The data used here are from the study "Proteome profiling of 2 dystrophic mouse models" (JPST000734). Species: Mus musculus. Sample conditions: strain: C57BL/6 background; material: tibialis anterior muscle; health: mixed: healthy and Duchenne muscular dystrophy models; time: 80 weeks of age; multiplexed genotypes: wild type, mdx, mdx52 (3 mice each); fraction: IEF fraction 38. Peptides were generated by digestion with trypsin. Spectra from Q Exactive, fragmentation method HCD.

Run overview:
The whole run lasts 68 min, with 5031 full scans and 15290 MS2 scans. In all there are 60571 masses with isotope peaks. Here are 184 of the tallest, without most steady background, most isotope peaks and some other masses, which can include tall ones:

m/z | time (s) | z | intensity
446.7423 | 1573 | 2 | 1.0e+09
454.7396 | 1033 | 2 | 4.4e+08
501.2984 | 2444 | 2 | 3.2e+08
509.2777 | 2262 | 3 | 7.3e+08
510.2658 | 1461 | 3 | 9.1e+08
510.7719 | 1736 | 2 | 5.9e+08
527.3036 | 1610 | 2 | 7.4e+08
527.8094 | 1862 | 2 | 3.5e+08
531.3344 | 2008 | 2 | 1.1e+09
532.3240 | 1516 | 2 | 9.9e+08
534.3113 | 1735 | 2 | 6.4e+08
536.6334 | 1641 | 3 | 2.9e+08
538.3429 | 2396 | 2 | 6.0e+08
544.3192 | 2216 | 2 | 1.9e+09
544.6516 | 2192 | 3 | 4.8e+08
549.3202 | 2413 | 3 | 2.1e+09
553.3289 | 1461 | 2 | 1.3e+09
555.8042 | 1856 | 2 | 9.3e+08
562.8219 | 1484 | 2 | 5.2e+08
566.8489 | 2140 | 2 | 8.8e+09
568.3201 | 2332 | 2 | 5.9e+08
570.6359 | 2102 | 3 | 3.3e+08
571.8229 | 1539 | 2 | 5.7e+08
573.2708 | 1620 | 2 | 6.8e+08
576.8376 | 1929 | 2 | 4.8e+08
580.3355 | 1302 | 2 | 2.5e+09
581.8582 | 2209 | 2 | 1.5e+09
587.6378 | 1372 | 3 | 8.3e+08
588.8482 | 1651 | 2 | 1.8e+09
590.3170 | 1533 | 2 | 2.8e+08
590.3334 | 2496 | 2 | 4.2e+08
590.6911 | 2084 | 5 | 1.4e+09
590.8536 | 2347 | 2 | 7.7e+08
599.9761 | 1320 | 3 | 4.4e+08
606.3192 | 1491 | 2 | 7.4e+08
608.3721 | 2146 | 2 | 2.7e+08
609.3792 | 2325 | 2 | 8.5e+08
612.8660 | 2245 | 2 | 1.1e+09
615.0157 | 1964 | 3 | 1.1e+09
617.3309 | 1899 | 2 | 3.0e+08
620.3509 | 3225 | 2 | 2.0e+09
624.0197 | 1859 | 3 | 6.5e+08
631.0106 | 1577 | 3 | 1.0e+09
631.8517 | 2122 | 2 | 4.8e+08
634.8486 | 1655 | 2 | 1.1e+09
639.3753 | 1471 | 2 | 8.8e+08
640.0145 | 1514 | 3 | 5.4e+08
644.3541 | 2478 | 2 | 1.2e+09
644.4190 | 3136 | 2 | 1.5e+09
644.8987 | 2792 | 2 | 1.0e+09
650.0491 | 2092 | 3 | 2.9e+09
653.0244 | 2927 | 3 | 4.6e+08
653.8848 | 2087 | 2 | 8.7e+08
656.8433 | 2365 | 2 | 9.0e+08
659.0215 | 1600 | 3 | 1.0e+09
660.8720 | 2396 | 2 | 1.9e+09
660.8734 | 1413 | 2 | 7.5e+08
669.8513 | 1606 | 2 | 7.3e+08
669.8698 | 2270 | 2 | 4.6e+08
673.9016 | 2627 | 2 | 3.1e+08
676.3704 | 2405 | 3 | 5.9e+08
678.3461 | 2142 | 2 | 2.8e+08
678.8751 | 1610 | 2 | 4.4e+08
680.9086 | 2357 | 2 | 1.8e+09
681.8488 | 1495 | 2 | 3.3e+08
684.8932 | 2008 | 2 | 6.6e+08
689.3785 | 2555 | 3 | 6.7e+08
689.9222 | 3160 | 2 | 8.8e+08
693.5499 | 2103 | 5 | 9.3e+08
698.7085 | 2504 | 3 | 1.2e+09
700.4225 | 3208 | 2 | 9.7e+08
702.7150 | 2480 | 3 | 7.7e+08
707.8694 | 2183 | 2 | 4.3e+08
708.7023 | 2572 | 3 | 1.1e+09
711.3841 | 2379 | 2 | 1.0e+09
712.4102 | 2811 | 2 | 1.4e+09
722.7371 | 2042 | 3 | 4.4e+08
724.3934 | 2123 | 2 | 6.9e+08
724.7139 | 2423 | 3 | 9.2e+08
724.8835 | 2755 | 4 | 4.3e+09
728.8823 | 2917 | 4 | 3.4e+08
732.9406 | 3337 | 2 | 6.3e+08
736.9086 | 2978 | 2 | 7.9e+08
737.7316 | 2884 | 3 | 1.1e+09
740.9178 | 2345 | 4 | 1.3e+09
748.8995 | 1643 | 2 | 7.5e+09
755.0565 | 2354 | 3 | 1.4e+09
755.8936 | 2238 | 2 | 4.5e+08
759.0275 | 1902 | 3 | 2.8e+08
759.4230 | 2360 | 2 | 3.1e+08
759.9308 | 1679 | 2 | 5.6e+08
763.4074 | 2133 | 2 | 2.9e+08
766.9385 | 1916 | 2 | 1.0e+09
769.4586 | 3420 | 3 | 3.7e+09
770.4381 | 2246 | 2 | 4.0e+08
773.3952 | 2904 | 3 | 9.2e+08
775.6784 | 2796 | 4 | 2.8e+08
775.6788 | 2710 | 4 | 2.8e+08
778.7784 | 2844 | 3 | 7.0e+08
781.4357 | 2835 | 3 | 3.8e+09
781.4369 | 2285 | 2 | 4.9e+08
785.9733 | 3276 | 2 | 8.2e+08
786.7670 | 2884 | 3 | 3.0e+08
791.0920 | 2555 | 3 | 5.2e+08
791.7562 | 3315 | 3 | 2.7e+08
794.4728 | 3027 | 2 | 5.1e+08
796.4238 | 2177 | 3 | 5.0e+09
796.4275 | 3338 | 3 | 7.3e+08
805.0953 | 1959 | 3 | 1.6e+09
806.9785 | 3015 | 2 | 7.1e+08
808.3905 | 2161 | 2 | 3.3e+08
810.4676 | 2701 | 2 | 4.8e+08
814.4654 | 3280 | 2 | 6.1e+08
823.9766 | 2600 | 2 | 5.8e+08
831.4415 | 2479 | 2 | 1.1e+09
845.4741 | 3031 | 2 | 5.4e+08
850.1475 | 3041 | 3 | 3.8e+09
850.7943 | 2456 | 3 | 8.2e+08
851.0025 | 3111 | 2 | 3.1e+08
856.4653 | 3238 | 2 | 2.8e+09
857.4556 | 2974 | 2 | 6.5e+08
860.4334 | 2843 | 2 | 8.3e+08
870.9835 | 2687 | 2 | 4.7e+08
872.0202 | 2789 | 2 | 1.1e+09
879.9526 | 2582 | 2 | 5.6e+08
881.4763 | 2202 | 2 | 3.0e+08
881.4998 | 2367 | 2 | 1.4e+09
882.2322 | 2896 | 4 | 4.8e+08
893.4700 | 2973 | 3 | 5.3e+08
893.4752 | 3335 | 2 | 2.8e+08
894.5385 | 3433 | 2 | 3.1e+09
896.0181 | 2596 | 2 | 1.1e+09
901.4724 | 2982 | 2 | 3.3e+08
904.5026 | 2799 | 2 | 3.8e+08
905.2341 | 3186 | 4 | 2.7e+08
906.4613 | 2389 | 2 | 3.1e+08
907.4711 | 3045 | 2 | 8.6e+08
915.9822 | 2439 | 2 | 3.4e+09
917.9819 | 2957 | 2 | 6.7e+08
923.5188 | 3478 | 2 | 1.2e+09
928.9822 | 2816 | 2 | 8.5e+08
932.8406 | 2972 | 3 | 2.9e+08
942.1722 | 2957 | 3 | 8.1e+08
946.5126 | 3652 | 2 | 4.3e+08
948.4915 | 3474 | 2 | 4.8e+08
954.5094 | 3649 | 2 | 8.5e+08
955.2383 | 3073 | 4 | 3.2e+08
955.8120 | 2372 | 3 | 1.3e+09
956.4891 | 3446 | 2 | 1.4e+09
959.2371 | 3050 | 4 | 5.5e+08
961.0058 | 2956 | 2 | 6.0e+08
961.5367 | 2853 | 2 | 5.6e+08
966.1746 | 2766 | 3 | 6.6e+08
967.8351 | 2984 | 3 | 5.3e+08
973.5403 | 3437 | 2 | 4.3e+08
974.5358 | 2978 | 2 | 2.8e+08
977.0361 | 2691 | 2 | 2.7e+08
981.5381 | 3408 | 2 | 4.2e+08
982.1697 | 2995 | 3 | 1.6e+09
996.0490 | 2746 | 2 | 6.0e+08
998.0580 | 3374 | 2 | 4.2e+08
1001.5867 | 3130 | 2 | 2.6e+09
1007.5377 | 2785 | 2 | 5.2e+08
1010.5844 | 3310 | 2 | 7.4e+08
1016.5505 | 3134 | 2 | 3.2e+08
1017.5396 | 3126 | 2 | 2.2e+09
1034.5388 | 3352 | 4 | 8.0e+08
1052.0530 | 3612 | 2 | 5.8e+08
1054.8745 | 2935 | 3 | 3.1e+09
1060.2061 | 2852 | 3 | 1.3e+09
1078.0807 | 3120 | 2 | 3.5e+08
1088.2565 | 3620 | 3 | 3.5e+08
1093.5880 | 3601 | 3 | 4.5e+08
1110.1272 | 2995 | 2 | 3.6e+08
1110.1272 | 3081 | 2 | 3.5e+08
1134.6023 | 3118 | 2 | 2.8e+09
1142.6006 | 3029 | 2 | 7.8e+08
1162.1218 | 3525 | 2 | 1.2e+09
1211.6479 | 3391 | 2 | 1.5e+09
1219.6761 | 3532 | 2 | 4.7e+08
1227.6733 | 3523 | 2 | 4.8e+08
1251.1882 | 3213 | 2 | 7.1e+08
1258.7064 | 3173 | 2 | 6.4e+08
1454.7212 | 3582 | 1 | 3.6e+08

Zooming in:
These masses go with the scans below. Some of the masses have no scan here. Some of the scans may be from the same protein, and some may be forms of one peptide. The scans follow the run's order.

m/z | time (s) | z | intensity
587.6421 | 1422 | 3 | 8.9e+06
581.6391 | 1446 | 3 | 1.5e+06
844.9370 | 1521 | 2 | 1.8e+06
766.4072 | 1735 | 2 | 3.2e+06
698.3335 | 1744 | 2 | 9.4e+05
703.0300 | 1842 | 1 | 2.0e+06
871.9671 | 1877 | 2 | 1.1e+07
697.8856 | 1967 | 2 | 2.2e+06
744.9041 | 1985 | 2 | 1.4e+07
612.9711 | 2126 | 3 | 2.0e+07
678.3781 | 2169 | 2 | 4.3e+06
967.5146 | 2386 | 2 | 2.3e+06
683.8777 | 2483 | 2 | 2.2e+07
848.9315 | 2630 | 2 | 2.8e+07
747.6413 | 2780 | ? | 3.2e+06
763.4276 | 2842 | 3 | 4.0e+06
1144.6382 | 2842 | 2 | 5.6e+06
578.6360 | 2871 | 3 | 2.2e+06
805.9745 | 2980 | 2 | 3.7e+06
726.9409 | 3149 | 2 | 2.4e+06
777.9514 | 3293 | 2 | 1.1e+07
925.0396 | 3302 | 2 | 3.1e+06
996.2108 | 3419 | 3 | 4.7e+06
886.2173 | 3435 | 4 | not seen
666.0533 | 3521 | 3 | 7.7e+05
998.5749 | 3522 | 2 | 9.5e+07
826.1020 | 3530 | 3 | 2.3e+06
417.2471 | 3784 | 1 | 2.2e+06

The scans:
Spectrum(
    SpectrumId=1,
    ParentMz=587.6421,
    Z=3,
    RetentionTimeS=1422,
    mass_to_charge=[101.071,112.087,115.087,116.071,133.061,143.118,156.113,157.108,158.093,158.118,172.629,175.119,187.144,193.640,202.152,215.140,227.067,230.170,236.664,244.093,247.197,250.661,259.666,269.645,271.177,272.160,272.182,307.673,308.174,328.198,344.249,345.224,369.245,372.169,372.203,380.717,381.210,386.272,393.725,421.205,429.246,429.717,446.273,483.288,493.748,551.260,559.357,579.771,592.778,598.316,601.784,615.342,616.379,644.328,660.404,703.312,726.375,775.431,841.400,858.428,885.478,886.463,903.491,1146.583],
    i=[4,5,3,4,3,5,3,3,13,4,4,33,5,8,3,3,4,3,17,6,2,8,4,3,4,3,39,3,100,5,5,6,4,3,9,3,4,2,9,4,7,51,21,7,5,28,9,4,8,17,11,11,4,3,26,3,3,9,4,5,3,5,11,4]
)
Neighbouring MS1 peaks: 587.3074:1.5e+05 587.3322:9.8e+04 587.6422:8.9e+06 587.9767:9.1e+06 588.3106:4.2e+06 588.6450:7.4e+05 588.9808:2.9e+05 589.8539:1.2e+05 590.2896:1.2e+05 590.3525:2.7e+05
Annotated peaks:
mz,ion
101.071,imm Q
112.087,imm R-NH3
157.108,y1-H2O
158.093,y1-NH3
175.119,y1
187.144,int(TI-CO)
193.640,b1++
215.140,int(TI)
230.170,cleaved tag
244.093,int(DQ)
250.661,b2++
271.177,y2-NH3
272.160,int(ITG)
308.174,b3++
328.198,y3-NH3
345.224,y3
372.203,b4++
386.272,b1
421.205,b5-NH3++
429.246,y4-NH3
429.717,b5++
446.273,y4
483.288,b2-NH3
493.748,b6++
551.260,b7++
559.357,y5
592.778,b8-H2O++
598.316,b3-NH3
601.784,b8++
615.342,b3
660.404,y6
726.375,b4-NH3
775.431,y7
841.400,b5-NH3
858.428,b5
885.478,y8-H2O
886.463,y8-NH3
903.491,y8
1146.583,y10
Match: [TMT6plex]-RNDQDQDTITGLR
Estimated confidence: 99%
Source protein: Nebulin (Neb, A0A571BF58)

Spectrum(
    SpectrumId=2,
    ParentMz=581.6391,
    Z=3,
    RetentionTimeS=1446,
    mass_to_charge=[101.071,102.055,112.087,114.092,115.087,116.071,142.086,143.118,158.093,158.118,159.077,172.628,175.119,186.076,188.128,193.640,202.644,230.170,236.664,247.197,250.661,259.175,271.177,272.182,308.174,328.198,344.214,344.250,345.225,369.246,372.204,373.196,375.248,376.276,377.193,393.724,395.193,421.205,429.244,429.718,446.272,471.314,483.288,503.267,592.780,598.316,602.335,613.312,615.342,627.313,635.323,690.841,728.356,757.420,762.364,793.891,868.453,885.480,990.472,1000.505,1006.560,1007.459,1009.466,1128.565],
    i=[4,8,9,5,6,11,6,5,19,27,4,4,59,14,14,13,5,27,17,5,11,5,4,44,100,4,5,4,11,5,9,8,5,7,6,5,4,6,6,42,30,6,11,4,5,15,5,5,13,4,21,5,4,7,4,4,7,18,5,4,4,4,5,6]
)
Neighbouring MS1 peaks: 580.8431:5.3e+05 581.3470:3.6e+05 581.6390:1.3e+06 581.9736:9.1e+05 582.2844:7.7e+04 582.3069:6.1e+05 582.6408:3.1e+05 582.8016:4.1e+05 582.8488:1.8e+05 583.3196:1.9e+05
Relative to scan 1, this peptide measures about 18.01 Da lighter. Recurring here: that scan's b2++, b3, b3++, b4++, b5++, y1, y3 and y4. Shifted by that mass, divided by the ion's charge: that scan's b8++ to 592.780, y7 to 757.420, y8 to 885.480, y10 to 1128.565.
Annotated peaks:
mz,ion
101.071,imm Q
112.087,imm R-NH3
158.093,y1-NH3
159.077,int(TG)
175.119,y1
193.640,b1++
230.170,cleaved tag
250.661,b2++
271.177,y2-NH3
308.174,b3++
328.198,y3-NH3
345.225,y3
372.204,b4++
421.205,b5-NH3++
429.244,y4-NH3
429.718,b5++
446.272,y4
483.288,b2-NH3
592.780,b8++
598.316,b3-NH3
615.342,b3
690.841,b10-H2O++
728.356,b11++
757.420,y7
868.453,y8-NH3
885.480,y8
1000.505,y9
1128.565,y10
Match: [TMT6plex]-RNDQDQD[Dehydrated]TITGLR
Estimated confidence: 80%
Close rivals: [TMT6plex]-RNDQDQDT[Dehydrated]ITGLR [10%]
The doubt is over which residue is modified.
Source protein: Nebulin (Neb, A0A571BF58)

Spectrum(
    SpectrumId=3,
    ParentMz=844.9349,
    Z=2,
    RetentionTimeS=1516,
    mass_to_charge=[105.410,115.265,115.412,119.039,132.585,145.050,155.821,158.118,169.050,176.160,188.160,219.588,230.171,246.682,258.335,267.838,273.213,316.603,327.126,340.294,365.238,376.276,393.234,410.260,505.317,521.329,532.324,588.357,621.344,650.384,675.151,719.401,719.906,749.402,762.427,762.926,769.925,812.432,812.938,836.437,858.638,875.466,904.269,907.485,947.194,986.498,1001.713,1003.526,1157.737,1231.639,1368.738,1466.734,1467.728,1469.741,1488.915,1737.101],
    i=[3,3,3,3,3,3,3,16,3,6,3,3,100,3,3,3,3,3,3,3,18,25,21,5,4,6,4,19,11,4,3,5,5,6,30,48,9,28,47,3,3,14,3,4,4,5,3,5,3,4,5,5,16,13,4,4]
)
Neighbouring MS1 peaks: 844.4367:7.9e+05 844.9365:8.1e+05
Annotated peaks:
mz,ion
230.171,cleaved tag
365.238,a1
376.276,y1
393.234,b1
505.317,y2
588.357,y3-CH4SO
621.344,b2
749.402,b3
812.432,prec-CH4SO++
812.938,prec-CH4SO++ iso1
836.437,b4
875.466,y6-CH4SO
1003.526,y7-CH4SO
1231.639,y8-CH4SO
Match: [TMT6plex]-YK[Succinyl]QSAEM[Oxidation]EK[TMT6plex] via the M+1 peak
Estimated confidence: 90%
Source protein: Nebulin (Neb, A0A571BF58)

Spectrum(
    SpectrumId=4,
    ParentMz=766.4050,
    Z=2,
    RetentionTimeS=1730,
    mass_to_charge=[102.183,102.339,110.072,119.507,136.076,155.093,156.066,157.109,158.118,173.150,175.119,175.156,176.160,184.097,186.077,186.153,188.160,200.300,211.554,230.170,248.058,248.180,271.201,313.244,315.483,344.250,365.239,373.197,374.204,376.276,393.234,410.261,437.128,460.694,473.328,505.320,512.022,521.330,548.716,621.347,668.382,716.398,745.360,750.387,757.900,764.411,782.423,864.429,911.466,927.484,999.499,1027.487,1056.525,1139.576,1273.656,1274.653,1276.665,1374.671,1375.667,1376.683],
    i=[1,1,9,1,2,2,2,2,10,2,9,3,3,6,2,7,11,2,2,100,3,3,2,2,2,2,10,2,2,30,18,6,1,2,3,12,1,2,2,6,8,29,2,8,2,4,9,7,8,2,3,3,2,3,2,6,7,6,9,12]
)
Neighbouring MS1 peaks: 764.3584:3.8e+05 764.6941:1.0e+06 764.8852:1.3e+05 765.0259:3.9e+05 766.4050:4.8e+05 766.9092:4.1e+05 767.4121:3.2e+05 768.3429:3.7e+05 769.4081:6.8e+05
Annotated peaks:
mz,ion
136.076,imm Y
230.170,cleaved tag
365.239,a1
376.276,y1
393.234,b1
505.320,y2
621.347,b2
668.382,y3
750.387,b3
757.900,prec-NH3++
764.411,y4-H2O
782.423,y4
864.429,b4
911.466,y5
999.499,a5
1027.487,b5
1139.576,y6
Match: [TMT6plex]-YK[Succinyl]ENYEK[TMT6plex]
Estimated confidence: 90%
Source protein: Nebulin (Neb, A0A571BF58)

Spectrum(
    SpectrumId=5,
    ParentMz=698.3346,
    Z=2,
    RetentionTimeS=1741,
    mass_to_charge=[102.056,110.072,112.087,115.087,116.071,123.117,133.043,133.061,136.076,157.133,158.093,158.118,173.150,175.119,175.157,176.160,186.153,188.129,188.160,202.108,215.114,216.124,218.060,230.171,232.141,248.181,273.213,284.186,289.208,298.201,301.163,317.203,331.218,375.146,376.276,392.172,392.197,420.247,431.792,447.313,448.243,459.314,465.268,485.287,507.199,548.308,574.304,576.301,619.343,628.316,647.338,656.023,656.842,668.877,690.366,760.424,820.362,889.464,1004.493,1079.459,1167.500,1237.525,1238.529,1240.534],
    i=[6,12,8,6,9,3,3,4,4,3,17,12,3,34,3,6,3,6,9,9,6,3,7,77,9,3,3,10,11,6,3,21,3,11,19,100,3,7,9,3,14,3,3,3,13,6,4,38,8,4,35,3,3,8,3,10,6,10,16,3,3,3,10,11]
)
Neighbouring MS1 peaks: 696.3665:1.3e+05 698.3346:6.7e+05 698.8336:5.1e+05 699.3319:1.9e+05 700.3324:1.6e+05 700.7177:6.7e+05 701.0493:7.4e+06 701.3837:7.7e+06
Annotated peaks:
mz,ion
102.056,imm E
112.087,imm R-NH3
133.043,imm C(cam)
158.093,y1-NH3
175.119,y1
215.114,y2-NH3
218.060,int(C[Carbamidomethyl]G)
230.171,cleaved tag
232.141,y2
289.208,a1
317.203,b1
375.146,y3-NH3
392.172,y3
420.247,a2
448.243,b2
507.199,y4
548.308,a3
576.301,b3
619.343,a4
647.338,b4
760.424,b5
820.362,y7
889.464,b6
1004.493,b7
1079.459,y9
Match: [TMT6plex]-SMQAIEDC[Carbamidomethyl]GR
Estimated confidence: 99%
Source protein: Long-chain-fatty-acid--CoA ligase 6 (Acsl6, Q91WC3)

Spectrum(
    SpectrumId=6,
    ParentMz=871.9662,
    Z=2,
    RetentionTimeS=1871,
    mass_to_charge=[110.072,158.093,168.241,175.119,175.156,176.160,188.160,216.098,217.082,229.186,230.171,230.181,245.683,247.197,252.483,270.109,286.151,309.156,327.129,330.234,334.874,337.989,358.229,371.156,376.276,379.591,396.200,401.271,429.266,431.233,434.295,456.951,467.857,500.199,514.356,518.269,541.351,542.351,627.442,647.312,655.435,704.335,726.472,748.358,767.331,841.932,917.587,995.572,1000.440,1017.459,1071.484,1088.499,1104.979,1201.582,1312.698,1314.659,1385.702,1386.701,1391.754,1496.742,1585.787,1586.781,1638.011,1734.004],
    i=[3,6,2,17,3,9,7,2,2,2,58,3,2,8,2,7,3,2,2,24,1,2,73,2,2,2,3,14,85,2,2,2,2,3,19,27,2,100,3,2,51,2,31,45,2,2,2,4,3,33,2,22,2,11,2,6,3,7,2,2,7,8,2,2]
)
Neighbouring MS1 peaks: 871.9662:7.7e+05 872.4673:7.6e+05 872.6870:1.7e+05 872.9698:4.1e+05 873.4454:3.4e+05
Annotated peaks:
mz,ion
158.093,y1-NH3
175.119,y1
216.098,int(SQ)
217.082,int(DT)
230.171,cleaved tag
270.109,int(PGD)
286.151,y2-NH3
330.234,a1
358.229,b1
371.156,int(PGDT)
401.271,a2
429.266,b2
431.233,y3
500.199,int(PGDTE)
514.356,a3
518.269,y4
542.351,b3
627.442,a4
647.312,y5
655.435,b4
726.472,b5
748.358,y6
995.572,b8
1000.440,y9-NH3
1017.459,y9
1088.499,y10
1201.582,y11
1312.698,b11
1314.659,y12
1385.702,y13
Match: [TMT6plex]-QALIAPGDTESQQR
Estimated confidence: 99%
Source protein: Talin-2 (Tln2, Q71LX4)

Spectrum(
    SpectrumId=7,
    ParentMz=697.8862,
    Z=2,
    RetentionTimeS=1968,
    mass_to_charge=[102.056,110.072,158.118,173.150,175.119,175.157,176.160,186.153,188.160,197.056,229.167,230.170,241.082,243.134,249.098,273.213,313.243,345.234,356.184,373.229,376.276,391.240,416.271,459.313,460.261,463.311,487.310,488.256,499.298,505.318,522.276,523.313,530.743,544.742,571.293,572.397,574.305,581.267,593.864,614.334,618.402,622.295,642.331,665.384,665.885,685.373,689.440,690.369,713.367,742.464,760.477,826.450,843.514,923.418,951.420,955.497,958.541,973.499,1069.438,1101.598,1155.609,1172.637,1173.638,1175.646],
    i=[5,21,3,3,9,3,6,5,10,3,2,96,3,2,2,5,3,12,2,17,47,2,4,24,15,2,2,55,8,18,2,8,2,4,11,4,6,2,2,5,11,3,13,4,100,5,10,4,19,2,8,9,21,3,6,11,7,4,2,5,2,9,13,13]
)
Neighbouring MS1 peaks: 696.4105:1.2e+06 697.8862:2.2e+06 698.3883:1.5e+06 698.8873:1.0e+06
Annotated peaks:
mz,ion
102.056,imm E
230.170,cleaved tag
345.234,a1
373.229,b1
376.276,y1
460.261,a2
487.310,y2-H2O
488.256,b2
505.318,y2
571.293,b3-CH4SO
618.402,y3
642.331,b4-CH4SO
665.885,prec-CH4SO++
689.440,y4
713.367,b5-CH4SO
742.464,y5-H2O
760.477,y5
826.450,b6-CH4SO
843.514,y6-CH4SO
955.497,b7-CH4SO
958.541,y7-CH4SO
Match: [TMT6plex]-E[Methyl]DM[Oxidation]AALEK[TMT6plex]
Estimated confidence: 90%
Source protein: Tubulin alpha-1A chain (Tuba1a, P68369) (or a close relative)

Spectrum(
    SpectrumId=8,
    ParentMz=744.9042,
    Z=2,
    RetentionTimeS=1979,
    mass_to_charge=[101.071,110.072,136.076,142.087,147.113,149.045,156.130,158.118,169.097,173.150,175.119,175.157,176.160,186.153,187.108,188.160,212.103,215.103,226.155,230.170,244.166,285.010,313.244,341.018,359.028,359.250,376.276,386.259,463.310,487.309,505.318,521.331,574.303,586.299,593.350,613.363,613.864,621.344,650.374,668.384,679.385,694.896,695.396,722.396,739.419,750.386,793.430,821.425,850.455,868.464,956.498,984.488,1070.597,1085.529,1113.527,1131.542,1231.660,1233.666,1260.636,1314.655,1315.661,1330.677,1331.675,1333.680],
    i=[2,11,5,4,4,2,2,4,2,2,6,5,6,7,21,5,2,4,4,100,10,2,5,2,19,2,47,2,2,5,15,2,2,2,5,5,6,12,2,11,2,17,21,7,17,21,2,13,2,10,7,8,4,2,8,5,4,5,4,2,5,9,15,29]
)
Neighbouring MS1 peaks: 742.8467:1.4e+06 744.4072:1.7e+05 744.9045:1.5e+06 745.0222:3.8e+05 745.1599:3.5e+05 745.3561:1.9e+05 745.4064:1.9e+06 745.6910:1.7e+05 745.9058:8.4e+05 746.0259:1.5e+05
Annotated peaks:
mz,ion
136.076,imm Y
230.170,cleaved tag
359.250,y1-NH3
376.276,y1
487.309,y2-H2O
505.318,y2
593.350,a2
621.344,b2
650.374,y3-H2O
668.384,y3
722.396,a3
739.419,y4
750.386,b3
793.430,a4
821.425,b4
850.455,y5-H2O
868.464,y5
956.498,a5
984.488,b5
1085.529,a6
1113.527,b6
Match: [TMT6plex]-YK[Succinyl]EAYEK[TMT6plex]
Estimated confidence: 90%
Source protein: Nebulin (Neb, A0A571BF58)

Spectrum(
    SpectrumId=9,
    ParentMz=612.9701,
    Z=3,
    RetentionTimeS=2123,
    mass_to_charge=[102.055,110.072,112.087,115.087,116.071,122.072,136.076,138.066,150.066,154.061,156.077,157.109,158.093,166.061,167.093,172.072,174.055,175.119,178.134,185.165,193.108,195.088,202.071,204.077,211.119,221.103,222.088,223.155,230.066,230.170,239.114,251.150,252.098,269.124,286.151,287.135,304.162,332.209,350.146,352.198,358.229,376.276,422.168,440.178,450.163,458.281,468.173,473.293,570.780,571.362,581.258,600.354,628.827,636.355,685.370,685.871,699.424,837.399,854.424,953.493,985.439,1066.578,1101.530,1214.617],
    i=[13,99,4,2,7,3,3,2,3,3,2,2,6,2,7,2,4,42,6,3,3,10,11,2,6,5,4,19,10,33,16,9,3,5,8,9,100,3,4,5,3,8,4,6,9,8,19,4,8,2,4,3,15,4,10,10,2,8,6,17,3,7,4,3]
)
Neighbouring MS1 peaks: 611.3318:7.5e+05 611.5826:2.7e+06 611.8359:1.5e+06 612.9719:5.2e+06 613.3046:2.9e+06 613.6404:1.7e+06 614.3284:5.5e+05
Annotated peaks: none
Match: not identified

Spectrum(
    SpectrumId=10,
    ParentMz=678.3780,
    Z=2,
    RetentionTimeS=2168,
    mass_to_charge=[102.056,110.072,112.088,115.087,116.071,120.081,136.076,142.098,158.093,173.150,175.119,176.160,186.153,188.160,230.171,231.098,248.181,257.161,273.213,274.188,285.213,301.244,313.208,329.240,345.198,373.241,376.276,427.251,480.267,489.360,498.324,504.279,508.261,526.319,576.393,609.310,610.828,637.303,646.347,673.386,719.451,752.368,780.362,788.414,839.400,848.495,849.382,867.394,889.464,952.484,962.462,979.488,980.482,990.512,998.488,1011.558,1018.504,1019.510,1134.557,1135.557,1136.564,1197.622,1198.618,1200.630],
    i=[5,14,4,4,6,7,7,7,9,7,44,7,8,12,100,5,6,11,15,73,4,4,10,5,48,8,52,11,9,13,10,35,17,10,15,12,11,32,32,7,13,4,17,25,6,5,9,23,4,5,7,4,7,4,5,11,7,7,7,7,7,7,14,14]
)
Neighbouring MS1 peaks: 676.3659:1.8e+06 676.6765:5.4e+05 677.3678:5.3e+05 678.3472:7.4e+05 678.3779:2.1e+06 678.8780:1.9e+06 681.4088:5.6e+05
Annotated peaks:
mz,ion
102.056,imm E
136.076,imm Y
230.171,cleaved tag
345.198,b1
376.276,y1
480.267,a2
489.360,y2
508.261,b2
576.393,y3
609.310,a3
637.303,b3
719.451,y4
752.368,a4
780.362,b4
839.400,a5
848.495,y5
849.382,b5-H2O
867.394,b5
952.484,a6
962.462,b6-H2O
980.482,b6
1011.558,y6
Match: [TMT6plex]-DYEE[Methyl]SIK[TMT6plex]
Estimated confidence: 90%
Source protein: Nebulin (Neb, A0A571BF58)

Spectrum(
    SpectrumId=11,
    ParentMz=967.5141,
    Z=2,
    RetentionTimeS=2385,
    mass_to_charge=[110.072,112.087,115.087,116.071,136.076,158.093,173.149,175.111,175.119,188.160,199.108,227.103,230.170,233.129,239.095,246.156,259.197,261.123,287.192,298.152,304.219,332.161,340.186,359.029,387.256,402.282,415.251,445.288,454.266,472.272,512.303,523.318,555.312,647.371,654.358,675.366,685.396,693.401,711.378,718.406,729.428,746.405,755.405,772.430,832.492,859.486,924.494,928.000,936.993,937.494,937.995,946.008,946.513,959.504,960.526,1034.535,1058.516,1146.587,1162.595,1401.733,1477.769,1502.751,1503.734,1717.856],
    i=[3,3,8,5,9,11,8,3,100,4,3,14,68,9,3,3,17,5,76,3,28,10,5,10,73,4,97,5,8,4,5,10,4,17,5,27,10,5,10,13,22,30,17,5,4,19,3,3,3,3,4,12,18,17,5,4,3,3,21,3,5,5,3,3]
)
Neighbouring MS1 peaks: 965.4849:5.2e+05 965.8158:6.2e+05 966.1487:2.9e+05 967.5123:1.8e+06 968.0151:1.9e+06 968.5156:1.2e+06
Annotated peaks:
mz,ion
112.087,imm R-NH3
136.076,imm Y
158.093,y1-NH3
175.119,y1
199.108,int(TP)
227.103,int(PE)
230.170,cleaved tag
233.129,int(PY-CO)
259.197,a1
261.123,int(PY)
287.192,b1
332.161,int(PYA)
340.186,int(PEL)
387.256,a2
415.251,b2
512.303,b3
647.371,a4
675.366,b4
711.378,y12++
718.406,a5
746.405,b5
859.486,b6
1162.595,b9
Match: [TMT6plex]-GQPYAITSDTPELRR via the M+1 peak
Estimated confidence: 90%
Source protein: Nebulin (Neb, A0A571BF58)

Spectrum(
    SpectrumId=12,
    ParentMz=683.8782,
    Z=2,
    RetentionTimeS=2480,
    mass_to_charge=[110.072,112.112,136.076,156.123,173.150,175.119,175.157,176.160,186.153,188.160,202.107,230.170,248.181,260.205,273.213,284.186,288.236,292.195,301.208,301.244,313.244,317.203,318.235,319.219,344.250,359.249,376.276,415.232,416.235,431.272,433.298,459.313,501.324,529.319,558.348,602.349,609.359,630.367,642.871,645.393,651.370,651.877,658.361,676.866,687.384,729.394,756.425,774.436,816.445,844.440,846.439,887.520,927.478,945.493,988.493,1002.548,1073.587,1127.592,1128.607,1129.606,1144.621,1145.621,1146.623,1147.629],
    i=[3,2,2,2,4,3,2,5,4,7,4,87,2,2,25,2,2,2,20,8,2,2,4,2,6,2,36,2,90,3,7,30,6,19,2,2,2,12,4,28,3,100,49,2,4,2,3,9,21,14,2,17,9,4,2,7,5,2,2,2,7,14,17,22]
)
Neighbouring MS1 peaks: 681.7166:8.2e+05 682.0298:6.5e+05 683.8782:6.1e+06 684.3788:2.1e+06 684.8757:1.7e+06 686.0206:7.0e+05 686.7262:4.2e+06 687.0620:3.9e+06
Annotated peaks:
mz,ion
230.170,cleaved tag
273.213,a1
301.208,b1
359.249,y1-NH3
376.276,y1
416.235,b2
459.313,y2-CH4SO
501.324,a3
529.319,b3
630.367,a4
645.393,y3-CH4SO
651.877,prec-CH4SO++
658.361,b4
774.436,y4-CH4SO
816.445,a5
844.440,b5
887.520,y5-CH4SO
927.478,b6-CH4SO
1002.548,y6-CH4SO
Match: [TMT6plex]-ADLEWM[Oxidation]K[TMT6plex]
Estimated confidence: 99%
Source protein: Nebulin (Neb, A0A571BF58)

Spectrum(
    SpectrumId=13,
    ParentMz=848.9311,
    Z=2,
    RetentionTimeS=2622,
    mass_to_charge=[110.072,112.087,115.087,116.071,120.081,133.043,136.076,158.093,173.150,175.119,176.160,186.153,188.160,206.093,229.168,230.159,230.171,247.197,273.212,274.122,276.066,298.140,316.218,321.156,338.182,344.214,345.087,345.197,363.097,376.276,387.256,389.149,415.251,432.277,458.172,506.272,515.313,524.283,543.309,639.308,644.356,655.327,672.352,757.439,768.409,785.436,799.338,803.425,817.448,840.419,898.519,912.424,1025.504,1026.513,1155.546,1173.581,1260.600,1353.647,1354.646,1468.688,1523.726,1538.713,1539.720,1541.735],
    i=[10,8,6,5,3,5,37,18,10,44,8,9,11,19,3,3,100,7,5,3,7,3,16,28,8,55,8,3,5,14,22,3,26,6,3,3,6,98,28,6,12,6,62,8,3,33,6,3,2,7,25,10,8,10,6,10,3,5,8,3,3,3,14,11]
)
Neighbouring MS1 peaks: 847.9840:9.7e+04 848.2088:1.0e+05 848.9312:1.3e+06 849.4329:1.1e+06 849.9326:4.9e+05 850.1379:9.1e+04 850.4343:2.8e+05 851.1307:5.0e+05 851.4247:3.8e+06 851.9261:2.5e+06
Annotated peaks:
mz,ion
112.087,imm R-NH3
133.043,imm C(cam)
136.076,imm Y
158.093,y1-NH3
175.119,y1
230.171,cleaved tag
274.122,int(LC[Carbamidomethyl])
276.066,int(C[Carbamidomethyl]D)
316.218,a1
321.156,y2-NH3
338.182,y2
344.214,b1
345.087,int(C[Carbamidomethyl]DS-H2O)
363.097,int(C[Carbamidomethyl]DS)
387.256,a2
389.149,int(LC[Carbamidomethyl]D)
415.251,b2
506.272,y4-H2O
515.313,a3
524.283,y4
543.309,b3
639.308,y5
644.356,a4
655.327,b4-NH3
672.352,b4
757.439,a5
768.409,b5-NH3
785.436,b5
799.338,y6
840.419,prec-NH3++
898.519,b6
912.424,y7
1025.504,y8
1173.581,b8
1260.600,b9
1353.647,y11
1354.646,y11 iso1
Match: [TMT6plex]-NAQEILC[Carbamidomethyl]DSVYR
Estimated confidence: 99%
Source protein: Nebulin (Neb, A0A571BF58)

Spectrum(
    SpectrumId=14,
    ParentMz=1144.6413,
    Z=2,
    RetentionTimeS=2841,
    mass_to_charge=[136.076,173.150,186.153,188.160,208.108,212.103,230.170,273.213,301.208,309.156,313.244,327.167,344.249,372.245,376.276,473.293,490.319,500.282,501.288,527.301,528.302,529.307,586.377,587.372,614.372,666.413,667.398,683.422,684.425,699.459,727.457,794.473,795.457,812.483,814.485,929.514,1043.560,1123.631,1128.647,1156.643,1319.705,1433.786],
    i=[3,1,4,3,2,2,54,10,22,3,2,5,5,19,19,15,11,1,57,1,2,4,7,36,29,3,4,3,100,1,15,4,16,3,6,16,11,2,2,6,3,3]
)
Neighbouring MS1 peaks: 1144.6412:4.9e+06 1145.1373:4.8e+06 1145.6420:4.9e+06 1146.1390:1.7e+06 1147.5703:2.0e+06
Annotated peaks:
mz,ion
136.076,imm Y
212.103,int(PN)
230.170,cleaved tag
273.213,a1
301.208,b1
309.156,int(PPN)
344.249,a2
372.245,b2
376.276,y1
473.293,a3
490.319,y2
501.288,b3
586.377,a4
587.372,y3
614.372,b4
666.413,y4-H2O
667.398,y4-NH3
684.425,y4
699.459,a5
727.457,b5
795.457,y5-NH3
812.483,y5
814.485,b6
929.514,b7
1043.560,b8
1128.647,a9
1156.643,b9
1319.705,b10
Match: [TMT6plex]-AAEILSDNIYRQPPNK[TMT6plex] via the M+1 peak
Estimated confidence: 90%
Source protein: Nebulin (Neb, A0A571BF58)

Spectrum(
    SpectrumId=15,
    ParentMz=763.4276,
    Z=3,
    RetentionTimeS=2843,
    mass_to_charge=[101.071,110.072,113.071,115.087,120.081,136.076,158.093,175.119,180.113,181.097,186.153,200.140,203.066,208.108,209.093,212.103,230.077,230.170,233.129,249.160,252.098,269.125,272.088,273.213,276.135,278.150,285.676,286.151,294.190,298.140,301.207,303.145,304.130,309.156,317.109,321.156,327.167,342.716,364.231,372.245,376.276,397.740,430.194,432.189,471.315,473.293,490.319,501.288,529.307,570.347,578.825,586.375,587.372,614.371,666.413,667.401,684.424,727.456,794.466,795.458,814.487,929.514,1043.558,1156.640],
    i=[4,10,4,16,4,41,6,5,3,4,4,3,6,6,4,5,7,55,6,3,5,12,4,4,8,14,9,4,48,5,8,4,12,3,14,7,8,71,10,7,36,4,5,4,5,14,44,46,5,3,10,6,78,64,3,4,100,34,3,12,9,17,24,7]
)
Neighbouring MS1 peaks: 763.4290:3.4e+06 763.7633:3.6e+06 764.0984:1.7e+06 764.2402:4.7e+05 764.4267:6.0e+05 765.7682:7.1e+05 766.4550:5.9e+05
Annotated peaks:
mz,ion
136.076,imm Y
203.066,int(SD)
212.103,int(PN)
230.077,int(DN)
230.170,cleaved tag
273.213,a1
285.676,y3-NH3++
286.151,int(RQ[Deamidated])
294.190,y3++
301.207,b1
309.156,int(PPN)
317.109,int(SDN)
342.716,y4++
372.245,b2
376.276,y1
430.194,int(LSDN)
473.293,a3
490.319,y2
501.288,b3
570.347,y3-NH3
586.375,a4
587.372,y3
614.371,b4
666.413,y4-H2O
667.401,y4-NH3
684.424,y4
727.456,b5
814.487,b6
929.514,b7
1043.558,b8
1156.640,b9
Match: [TMT6plex]-AAEILSDNIYRQ[Deamidated]PPNK[TMT6plex]
Estimated confidence: 75%
Close rivals: [TMT6plex]-AAEILSDNIYRQPPNK[TMT6plex] via the M+1 peak [15%]
Either deamidation, or the instrument picked a heavier isotope.
Source protein: Nebulin (Neb, A0A571BF58)

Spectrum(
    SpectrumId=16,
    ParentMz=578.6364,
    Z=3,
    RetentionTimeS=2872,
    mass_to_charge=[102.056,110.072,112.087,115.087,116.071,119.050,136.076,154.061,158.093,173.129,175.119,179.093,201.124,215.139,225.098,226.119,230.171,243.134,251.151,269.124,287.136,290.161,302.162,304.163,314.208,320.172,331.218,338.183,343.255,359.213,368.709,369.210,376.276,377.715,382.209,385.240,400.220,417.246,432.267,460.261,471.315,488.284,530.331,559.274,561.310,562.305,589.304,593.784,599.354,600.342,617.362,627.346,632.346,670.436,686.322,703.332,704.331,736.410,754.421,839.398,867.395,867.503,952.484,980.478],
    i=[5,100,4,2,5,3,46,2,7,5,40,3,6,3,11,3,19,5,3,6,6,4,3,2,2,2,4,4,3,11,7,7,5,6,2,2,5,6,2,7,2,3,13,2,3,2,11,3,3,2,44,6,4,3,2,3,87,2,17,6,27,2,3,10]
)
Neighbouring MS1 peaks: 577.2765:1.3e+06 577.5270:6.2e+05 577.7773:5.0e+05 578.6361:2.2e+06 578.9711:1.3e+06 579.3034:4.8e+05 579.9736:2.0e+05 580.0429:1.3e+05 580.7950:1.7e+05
Annotated peaks:
mz,ion
102.056,imm E
110.072,imm H
112.087,imm R-NH3
136.076,imm Y
158.093,y1-NH3
173.129,int(SL-CO)
175.119,y1
201.124,int(SL)
215.139,int(LE-CO)
225.098,int(HS)
230.171,cleaved tag
243.134,int(LE)
251.151,int(LH)
287.136,y2-NH3
304.163,y2
314.208,int(SLL)
320.172,int(LHS-H2O)
331.218,a1
338.183,int(LHS)
359.213,b1
368.709,y6-H2O++
377.715,y6++
400.220,y3-NH3
417.246,y3
432.267,a2
460.261,b2
530.331,y4
559.274,b7++
561.310,a3
589.304,b3
593.784,b8-H2O++
599.354,y5-H2O
600.342,y5-NH3
617.362,y5
686.322,b4-H2O
704.331,b4
736.410,y6-H2O
754.421,y6
839.398,a5
867.395,b5
867.503,y7
952.484,a6
980.478,b6
Match: [TMT6plex]-ETEDYLHSLLER
Estimated confidence: 99%
Source protein: Consortin (Cnst, Q8CBC4)

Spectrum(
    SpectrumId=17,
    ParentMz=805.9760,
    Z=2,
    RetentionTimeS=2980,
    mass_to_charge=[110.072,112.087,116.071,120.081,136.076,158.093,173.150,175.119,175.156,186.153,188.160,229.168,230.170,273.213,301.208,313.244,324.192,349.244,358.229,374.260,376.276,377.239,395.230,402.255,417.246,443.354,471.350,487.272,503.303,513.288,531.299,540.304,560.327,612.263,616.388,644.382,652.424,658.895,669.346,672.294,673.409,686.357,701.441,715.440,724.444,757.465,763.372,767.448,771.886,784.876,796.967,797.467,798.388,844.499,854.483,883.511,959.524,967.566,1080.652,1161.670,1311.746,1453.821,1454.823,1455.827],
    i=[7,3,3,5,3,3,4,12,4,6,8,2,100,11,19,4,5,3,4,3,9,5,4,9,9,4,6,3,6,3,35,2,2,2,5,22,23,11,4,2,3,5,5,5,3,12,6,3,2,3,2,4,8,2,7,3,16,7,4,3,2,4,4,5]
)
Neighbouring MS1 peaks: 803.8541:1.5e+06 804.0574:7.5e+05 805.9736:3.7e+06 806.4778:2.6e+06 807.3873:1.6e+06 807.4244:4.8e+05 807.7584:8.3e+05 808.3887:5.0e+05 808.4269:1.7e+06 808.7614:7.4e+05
Annotated peaks:
mz,ion
136.076,imm Y
230.170,cleaved tag
273.213,a1
301.208,b1
374.260,a2
402.255,b2
443.354,int(K[TMT6plex]I-CO)
471.350,int(K[TMT6plex]I)
503.303,a3
513.288,b3-H2O
531.299,b3
560.327,int(SDK[TMT6plex])
616.388,a4
644.382,b4
652.424,y3
658.895,b8++
673.409,int(LSDK[TMT6plex])
715.440,b9++
757.465,b5
767.448,y4
796.967,prec-H2O++
797.467,prec-NH3++
844.499,b6
854.483,y5
959.524,b7
967.566,y6
1080.652,y7
Match: [TMT6plex]-ATEILSDK[TMT6plex]IY
Estimated confidence: 99%
Source protein: Nebulin (Neb, A0A571BF58)

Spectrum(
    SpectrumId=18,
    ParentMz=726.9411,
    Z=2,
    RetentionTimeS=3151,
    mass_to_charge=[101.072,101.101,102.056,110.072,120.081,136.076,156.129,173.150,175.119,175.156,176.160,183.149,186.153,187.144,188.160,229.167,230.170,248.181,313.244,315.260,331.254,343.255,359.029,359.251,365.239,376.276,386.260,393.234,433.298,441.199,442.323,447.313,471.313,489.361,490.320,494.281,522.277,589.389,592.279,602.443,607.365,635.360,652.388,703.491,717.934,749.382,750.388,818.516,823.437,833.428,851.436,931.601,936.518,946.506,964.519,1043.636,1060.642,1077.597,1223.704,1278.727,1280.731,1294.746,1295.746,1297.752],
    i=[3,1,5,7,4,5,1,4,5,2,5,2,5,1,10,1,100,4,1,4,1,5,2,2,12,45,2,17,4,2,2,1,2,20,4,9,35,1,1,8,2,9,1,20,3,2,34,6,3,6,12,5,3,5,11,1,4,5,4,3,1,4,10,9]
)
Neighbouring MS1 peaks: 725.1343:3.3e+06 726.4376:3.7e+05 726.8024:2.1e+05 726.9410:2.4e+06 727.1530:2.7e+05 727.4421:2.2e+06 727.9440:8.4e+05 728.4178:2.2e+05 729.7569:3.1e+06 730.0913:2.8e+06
Annotated peaks:
mz,ion
136.076,imm Y
230.170,cleaved tag
359.251,y1-NH3
365.239,a1
376.276,y1
393.234,b1
489.361,y2
494.281,a2
522.277,b2
602.443,y3
607.365,a3
635.360,b3
703.491,y4
717.934,prec-H2O++
750.388,b4
818.516,y5
823.437,a5
833.428,b5-H2O
851.436,b5
931.601,y6
936.518,a6
946.506,b6-H2O
964.519,b6
1060.642,y7
1077.597,b7
Match: [TMT6plex]-YQ[Deamidated]LDTLLK[TMT6plex]
Estimated confidence: 99%
Source protein: Nebulin (Neb, A0A571BF58)

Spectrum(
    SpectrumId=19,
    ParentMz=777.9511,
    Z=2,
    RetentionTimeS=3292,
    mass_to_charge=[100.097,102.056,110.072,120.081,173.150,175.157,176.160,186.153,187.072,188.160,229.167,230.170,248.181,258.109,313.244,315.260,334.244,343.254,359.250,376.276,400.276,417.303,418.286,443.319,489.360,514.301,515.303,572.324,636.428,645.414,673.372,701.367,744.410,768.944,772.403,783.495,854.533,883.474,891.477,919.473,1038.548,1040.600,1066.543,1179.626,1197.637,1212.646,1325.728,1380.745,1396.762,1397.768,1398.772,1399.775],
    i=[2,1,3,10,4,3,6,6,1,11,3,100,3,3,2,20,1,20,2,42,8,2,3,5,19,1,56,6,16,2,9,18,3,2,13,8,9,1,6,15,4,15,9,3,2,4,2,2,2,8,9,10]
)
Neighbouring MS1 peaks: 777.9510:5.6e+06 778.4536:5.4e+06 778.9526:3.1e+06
Annotated peaks:
mz,ion
102.056,imm E
120.081,imm F
187.072,int(GE)
230.170,cleaved tag
258.109,int(GEA)
315.260,a1
343.254,b1
359.250,y1-NH3
376.276,y1
400.276,b2
489.360,y2
515.303,b3
572.324,b4
636.428,y3
673.372,a5
701.367,b5
744.410,a6
768.944,prec-H2O++
772.403,b6
783.495,y4
854.533,y5
891.477,a7
919.473,b7
1038.548,a8
1040.600,y7
1066.543,b8
1179.626,b9
1212.646,y9
Match: [TMT6plex]-LGDGEAFFLK[TMT6plex]
Estimated confidence: 99%
Source protein: Rho GTPase-activating protein 10 (Arhgap10, Q6Y5D8)

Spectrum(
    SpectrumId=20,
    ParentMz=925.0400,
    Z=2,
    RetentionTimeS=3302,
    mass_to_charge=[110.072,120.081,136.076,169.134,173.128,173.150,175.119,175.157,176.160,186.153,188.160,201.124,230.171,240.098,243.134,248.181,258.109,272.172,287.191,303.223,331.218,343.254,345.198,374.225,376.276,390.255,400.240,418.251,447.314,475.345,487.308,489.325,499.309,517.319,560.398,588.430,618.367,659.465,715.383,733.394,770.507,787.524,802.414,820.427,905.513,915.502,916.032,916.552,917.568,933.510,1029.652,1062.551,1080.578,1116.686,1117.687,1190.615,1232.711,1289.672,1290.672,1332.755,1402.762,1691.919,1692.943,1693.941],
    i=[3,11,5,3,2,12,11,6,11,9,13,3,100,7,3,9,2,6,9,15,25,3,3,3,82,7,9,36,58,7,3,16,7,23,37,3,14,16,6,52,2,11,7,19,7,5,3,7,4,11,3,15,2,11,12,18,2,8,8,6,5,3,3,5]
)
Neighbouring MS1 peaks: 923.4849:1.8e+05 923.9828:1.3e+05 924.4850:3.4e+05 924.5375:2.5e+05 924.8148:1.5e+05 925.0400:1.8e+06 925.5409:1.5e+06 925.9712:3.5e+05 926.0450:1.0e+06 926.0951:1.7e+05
Annotated peaks:
mz,ion
173.128,int(VT-CO)
201.124,int(VT)
230.171,cleaved tag
240.098,int(EQ-H2O)
243.134,int(LE)
258.109,int(EQ)
303.223,a1
331.218,b1
376.276,y1
390.255,a2
400.240,b2-H2O
418.251,b2
447.314,y2
489.325,a3
499.309,b3-H2O
517.319,b3
560.398,y3
618.367,b4
659.465,y4
715.383,b5-H2O
733.394,b5
787.524,y5
802.414,b6-H2O
820.427,b6
905.513,a7
915.502,b7-H2O
916.032,prec-H2O++
933.510,b7
1029.652,y7
1062.551,b8
1116.686,y8
1117.687,y8 iso1
1190.615,b9
1289.672,b10
1290.672,b10 iso1
1332.755,y10
1402.762,b11
Match: [TMT6plex]-TSVTDSLEQVLAK[TMT6plex]
Estimated confidence: 99%
Source protein: Nebulin (Neb, A0A571BF58)

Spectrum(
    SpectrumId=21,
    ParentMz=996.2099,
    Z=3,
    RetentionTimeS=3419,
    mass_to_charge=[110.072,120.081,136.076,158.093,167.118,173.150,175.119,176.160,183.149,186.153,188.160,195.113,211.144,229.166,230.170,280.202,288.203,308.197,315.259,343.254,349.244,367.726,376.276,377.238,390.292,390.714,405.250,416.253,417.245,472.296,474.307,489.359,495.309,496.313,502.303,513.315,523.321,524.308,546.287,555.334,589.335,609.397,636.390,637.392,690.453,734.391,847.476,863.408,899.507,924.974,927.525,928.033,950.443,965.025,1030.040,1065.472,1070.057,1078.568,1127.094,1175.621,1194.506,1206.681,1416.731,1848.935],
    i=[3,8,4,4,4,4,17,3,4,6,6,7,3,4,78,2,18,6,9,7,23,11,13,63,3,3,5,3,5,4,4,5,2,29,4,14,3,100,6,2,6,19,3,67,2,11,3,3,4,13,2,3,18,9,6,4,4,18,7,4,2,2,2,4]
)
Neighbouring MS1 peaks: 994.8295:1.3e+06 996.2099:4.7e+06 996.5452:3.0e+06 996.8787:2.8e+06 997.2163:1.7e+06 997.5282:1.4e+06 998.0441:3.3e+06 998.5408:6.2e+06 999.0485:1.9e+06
Annotated peaks:
mz,ion
120.081,imm F
158.093,y1-NH3
167.118,int(PP-CO)
175.119,y1
183.149,int(LP-CO)
195.113,int(PP)
211.144,int(LP)
230.170,cleaved tag
288.203,y2
308.197,int(LPP)
349.244,a1
377.238,b1
405.250,int(LPPP)
417.245,y3
496.313,a2
502.303,int(PPPPL)
524.308,b2
546.287,y4
589.335,int(PPPLPS)
609.397,a3
637.392,b3
863.408,y7
899.507,int(PSLK[TMT6plex]ED)
924.974,y14++
950.443,y8
1030.040,y16++
1065.472,y9
1070.057,y17-NH3++
1078.568,y17++
1127.094,y18++
1175.621,y19++
1194.506,y10
1848.935,y14
Match: [TMT6plex]-FFLPPPPLPSLK[TMT6plex]EDSSTEEELR
Estimated confidence: 99%
Source protein: Protein SERAC1 (Serac1, Q3U213)

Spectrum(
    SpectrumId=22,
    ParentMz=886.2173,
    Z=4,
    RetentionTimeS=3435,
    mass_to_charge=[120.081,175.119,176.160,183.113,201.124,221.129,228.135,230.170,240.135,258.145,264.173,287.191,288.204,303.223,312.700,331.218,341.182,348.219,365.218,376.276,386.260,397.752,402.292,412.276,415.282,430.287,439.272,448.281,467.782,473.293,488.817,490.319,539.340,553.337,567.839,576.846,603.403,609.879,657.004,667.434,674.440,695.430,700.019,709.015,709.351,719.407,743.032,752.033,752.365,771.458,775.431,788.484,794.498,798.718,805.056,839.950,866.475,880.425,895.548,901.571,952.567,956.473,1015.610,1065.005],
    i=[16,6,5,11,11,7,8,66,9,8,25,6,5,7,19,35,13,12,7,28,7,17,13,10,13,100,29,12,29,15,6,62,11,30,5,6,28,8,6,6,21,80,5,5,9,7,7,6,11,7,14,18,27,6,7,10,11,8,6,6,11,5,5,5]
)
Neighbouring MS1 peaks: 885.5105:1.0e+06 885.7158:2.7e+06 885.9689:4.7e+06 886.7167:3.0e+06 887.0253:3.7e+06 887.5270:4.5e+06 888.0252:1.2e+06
Annotated peaks:
mz,ion
230.170,cleaved tag
287.191,b1
376.276,y1
539.340,y2
567.839,y8-H2O++
576.846,y8++
667.434,a5
695.430,b5
794.498,b6
895.548,b7
Match: [TMT6plex]-GTPLPVTPEM[Oxidation]ERVK[Succinyl]HN[Deamidated]QENISSVLYK[TMT6plex]
Estimated confidence: 15%
Close rivals: [TMT6plex]-GTPLPVTPEM[Oxidation]ERVK[Succinyl]HNQEN[Deamidated]ISSVLYK[TMT6plex] [15%]; other [70%]
Source protein: Nebulin (Neb, A0A571BF58), if the peptide is right

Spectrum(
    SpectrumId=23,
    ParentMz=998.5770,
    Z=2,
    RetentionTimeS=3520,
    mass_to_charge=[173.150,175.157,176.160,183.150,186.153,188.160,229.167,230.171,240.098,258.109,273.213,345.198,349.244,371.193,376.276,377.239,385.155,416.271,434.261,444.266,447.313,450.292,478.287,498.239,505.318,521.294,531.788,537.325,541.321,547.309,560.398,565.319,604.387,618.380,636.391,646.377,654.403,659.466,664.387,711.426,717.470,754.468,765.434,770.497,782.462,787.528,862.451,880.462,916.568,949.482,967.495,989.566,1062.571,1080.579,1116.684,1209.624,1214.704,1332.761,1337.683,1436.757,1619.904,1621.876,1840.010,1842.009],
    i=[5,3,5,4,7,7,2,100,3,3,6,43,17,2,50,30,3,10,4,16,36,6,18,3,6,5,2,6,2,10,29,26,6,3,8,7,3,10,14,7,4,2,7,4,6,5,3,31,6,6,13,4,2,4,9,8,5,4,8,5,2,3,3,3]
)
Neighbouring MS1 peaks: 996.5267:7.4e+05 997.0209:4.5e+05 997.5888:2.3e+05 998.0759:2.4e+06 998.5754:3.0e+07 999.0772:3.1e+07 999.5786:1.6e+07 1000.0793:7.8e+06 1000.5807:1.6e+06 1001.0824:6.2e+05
Against scan 20, this peptide measures about 147.07 Da heavier. Recurring here: that scan's y1, y2, y3, y4, y5, y8 and y10. Moved by the same mass: scan 20's b1 to 478.287 (b2 here), b2 to 565.319 (b3 here), b3 to 664.387 (b4 here), b4 to 765.434 (b5 here), b5 to 880.462 (b6 here).
Annotated peaks:
mz,ion
230.171,cleaved tag
240.098,int(EQ-H2O)
258.109,int(EQ)
349.244,a1
371.193,int(LEQ)
376.276,y1
377.239,b1
447.313,y2
450.292,a2
478.287,b2
537.325,a3
547.309,b3-H2O
560.398,y3
565.319,b3
636.391,a4
646.377,b4-H2O
659.466,y4
664.387,b4
765.434,b5
770.497,y5-NH3
787.528,y5
862.451,b6-H2O
880.462,b6
916.568,y6
949.482,b7-H2O
967.495,b7
989.566,prec-H2O++
1062.571,b8-H2O
1080.579,b8
1116.684,y8
1209.624,b9
1332.761,y10
1337.683,b10
1436.757,b11
1619.904,y13
Match: [TMT6plex]-FTSVTDSLEQVLAK[TMT6plex]
Estimated confidence: 99%
Source protein: Nebulin (Neb, A0A571BF58)

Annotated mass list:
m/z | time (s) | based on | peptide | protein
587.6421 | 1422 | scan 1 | [TMT6plex]-RNDQDQDTITGLR | Neb
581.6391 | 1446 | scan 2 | [TMT6plex]-RNDQDQD[Dehydrated]TITGLR (site uncertain) | Neb
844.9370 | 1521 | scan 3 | [TMT6plex]-YK[Succinyl]QSAEM[Oxidation]EK[TMT6plex] via the M+1 peak | Neb
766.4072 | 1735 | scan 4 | [TMT6plex]-YK[Succinyl]ENYEK[TMT6plex] | Neb
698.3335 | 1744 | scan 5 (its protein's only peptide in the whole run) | [TMT6plex]-SMQAIEDC[Carbamidomethyl]GR | Acsl6 (rests on one peptide)
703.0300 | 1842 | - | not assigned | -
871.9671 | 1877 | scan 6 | [TMT6plex]-QALIAPGDTESQQR | Tln2
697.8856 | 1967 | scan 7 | [TMT6plex]-E[Methyl]DM[Oxidation]AALEK[TMT6plex] | Tuba1a (or a close relative)
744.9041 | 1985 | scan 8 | [TMT6plex]-YK[Succinyl]EAYEK[TMT6plex] | Neb
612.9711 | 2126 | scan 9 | not assigned | -
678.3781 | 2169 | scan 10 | [TMT6plex]-DYEE[Methyl]SIK[TMT6plex] | Neb
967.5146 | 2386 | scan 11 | [TMT6plex]-GQPYAITSDTPELRR via the M+1 peak | Neb
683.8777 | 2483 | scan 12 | [TMT6plex]-ADLEWM[Oxidation]K[TMT6plex] | Neb
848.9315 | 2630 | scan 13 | [TMT6plex]-NAQEILC[Carbamidomethyl]DSVYR | Neb
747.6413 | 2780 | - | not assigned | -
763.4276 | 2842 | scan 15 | [TMT6plex]-AAEILSDNIYRQ[Deamidated]PPNK[TMT6plex] (uncertain) | Neb
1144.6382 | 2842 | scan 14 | [TMT6plex]-AAEILSDNIYRQPPNK[TMT6plex] via the M+1 peak | Neb
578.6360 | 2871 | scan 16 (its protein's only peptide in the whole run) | [TMT6plex]-ETEDYLHSLLER | Cnst (rests on one peptide)
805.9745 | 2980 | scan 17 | [TMT6plex]-ATEILSDK[TMT6plex]IY | Neb
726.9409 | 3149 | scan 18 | [TMT6plex]-YQ[Deamidated]LDTLLK[TMT6plex] | Neb
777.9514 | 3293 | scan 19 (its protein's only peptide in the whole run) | [TMT6plex]-LGDGEAFFLK[TMT6plex] | Arhgap10 (rests on one peptide)
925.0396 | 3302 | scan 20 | [TMT6plex]-TSVTDSLEQVLAK[TMT6plex] | Neb
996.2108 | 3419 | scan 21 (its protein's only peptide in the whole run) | [TMT6plex]-FFLPPPPLPSLK[TMT6plex]EDSSTEEELR | Serac1 (rests on one peptide)
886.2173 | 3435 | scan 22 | [TMT6plex]-GTPLPVTPEM[Oxidation]ERVK[Succinyl]HN[Deamidated]QENISSVLYK[TMT6plex] (only a guess) | Neb, if the peptide is right
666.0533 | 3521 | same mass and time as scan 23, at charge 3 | [TMT6plex]-FTSVTDSLEQVLAK[TMT6plex] | Neb
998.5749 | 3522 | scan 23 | [TMT6plex]-FTSVTDSLEQVLAK[TMT6plex] | Neb
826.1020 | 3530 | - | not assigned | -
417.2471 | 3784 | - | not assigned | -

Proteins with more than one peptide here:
- Scans 1, 2, 3, 4, 8, 10, 11, 12, 13, 14, 15, 17, 18, 20 and 23: 13 peptides of Nebulin (Neb, A0A571BF58). These scans cover residues 96-102, 105-119, 650-657, 1327-1333, 2919-2928, 2937-2950, 3162-3177, 3624-3630, 4619-4630, 6699-6705, 6808-6816 and 7339-7351 of its 7523 residues. Scan 22 may belong here too.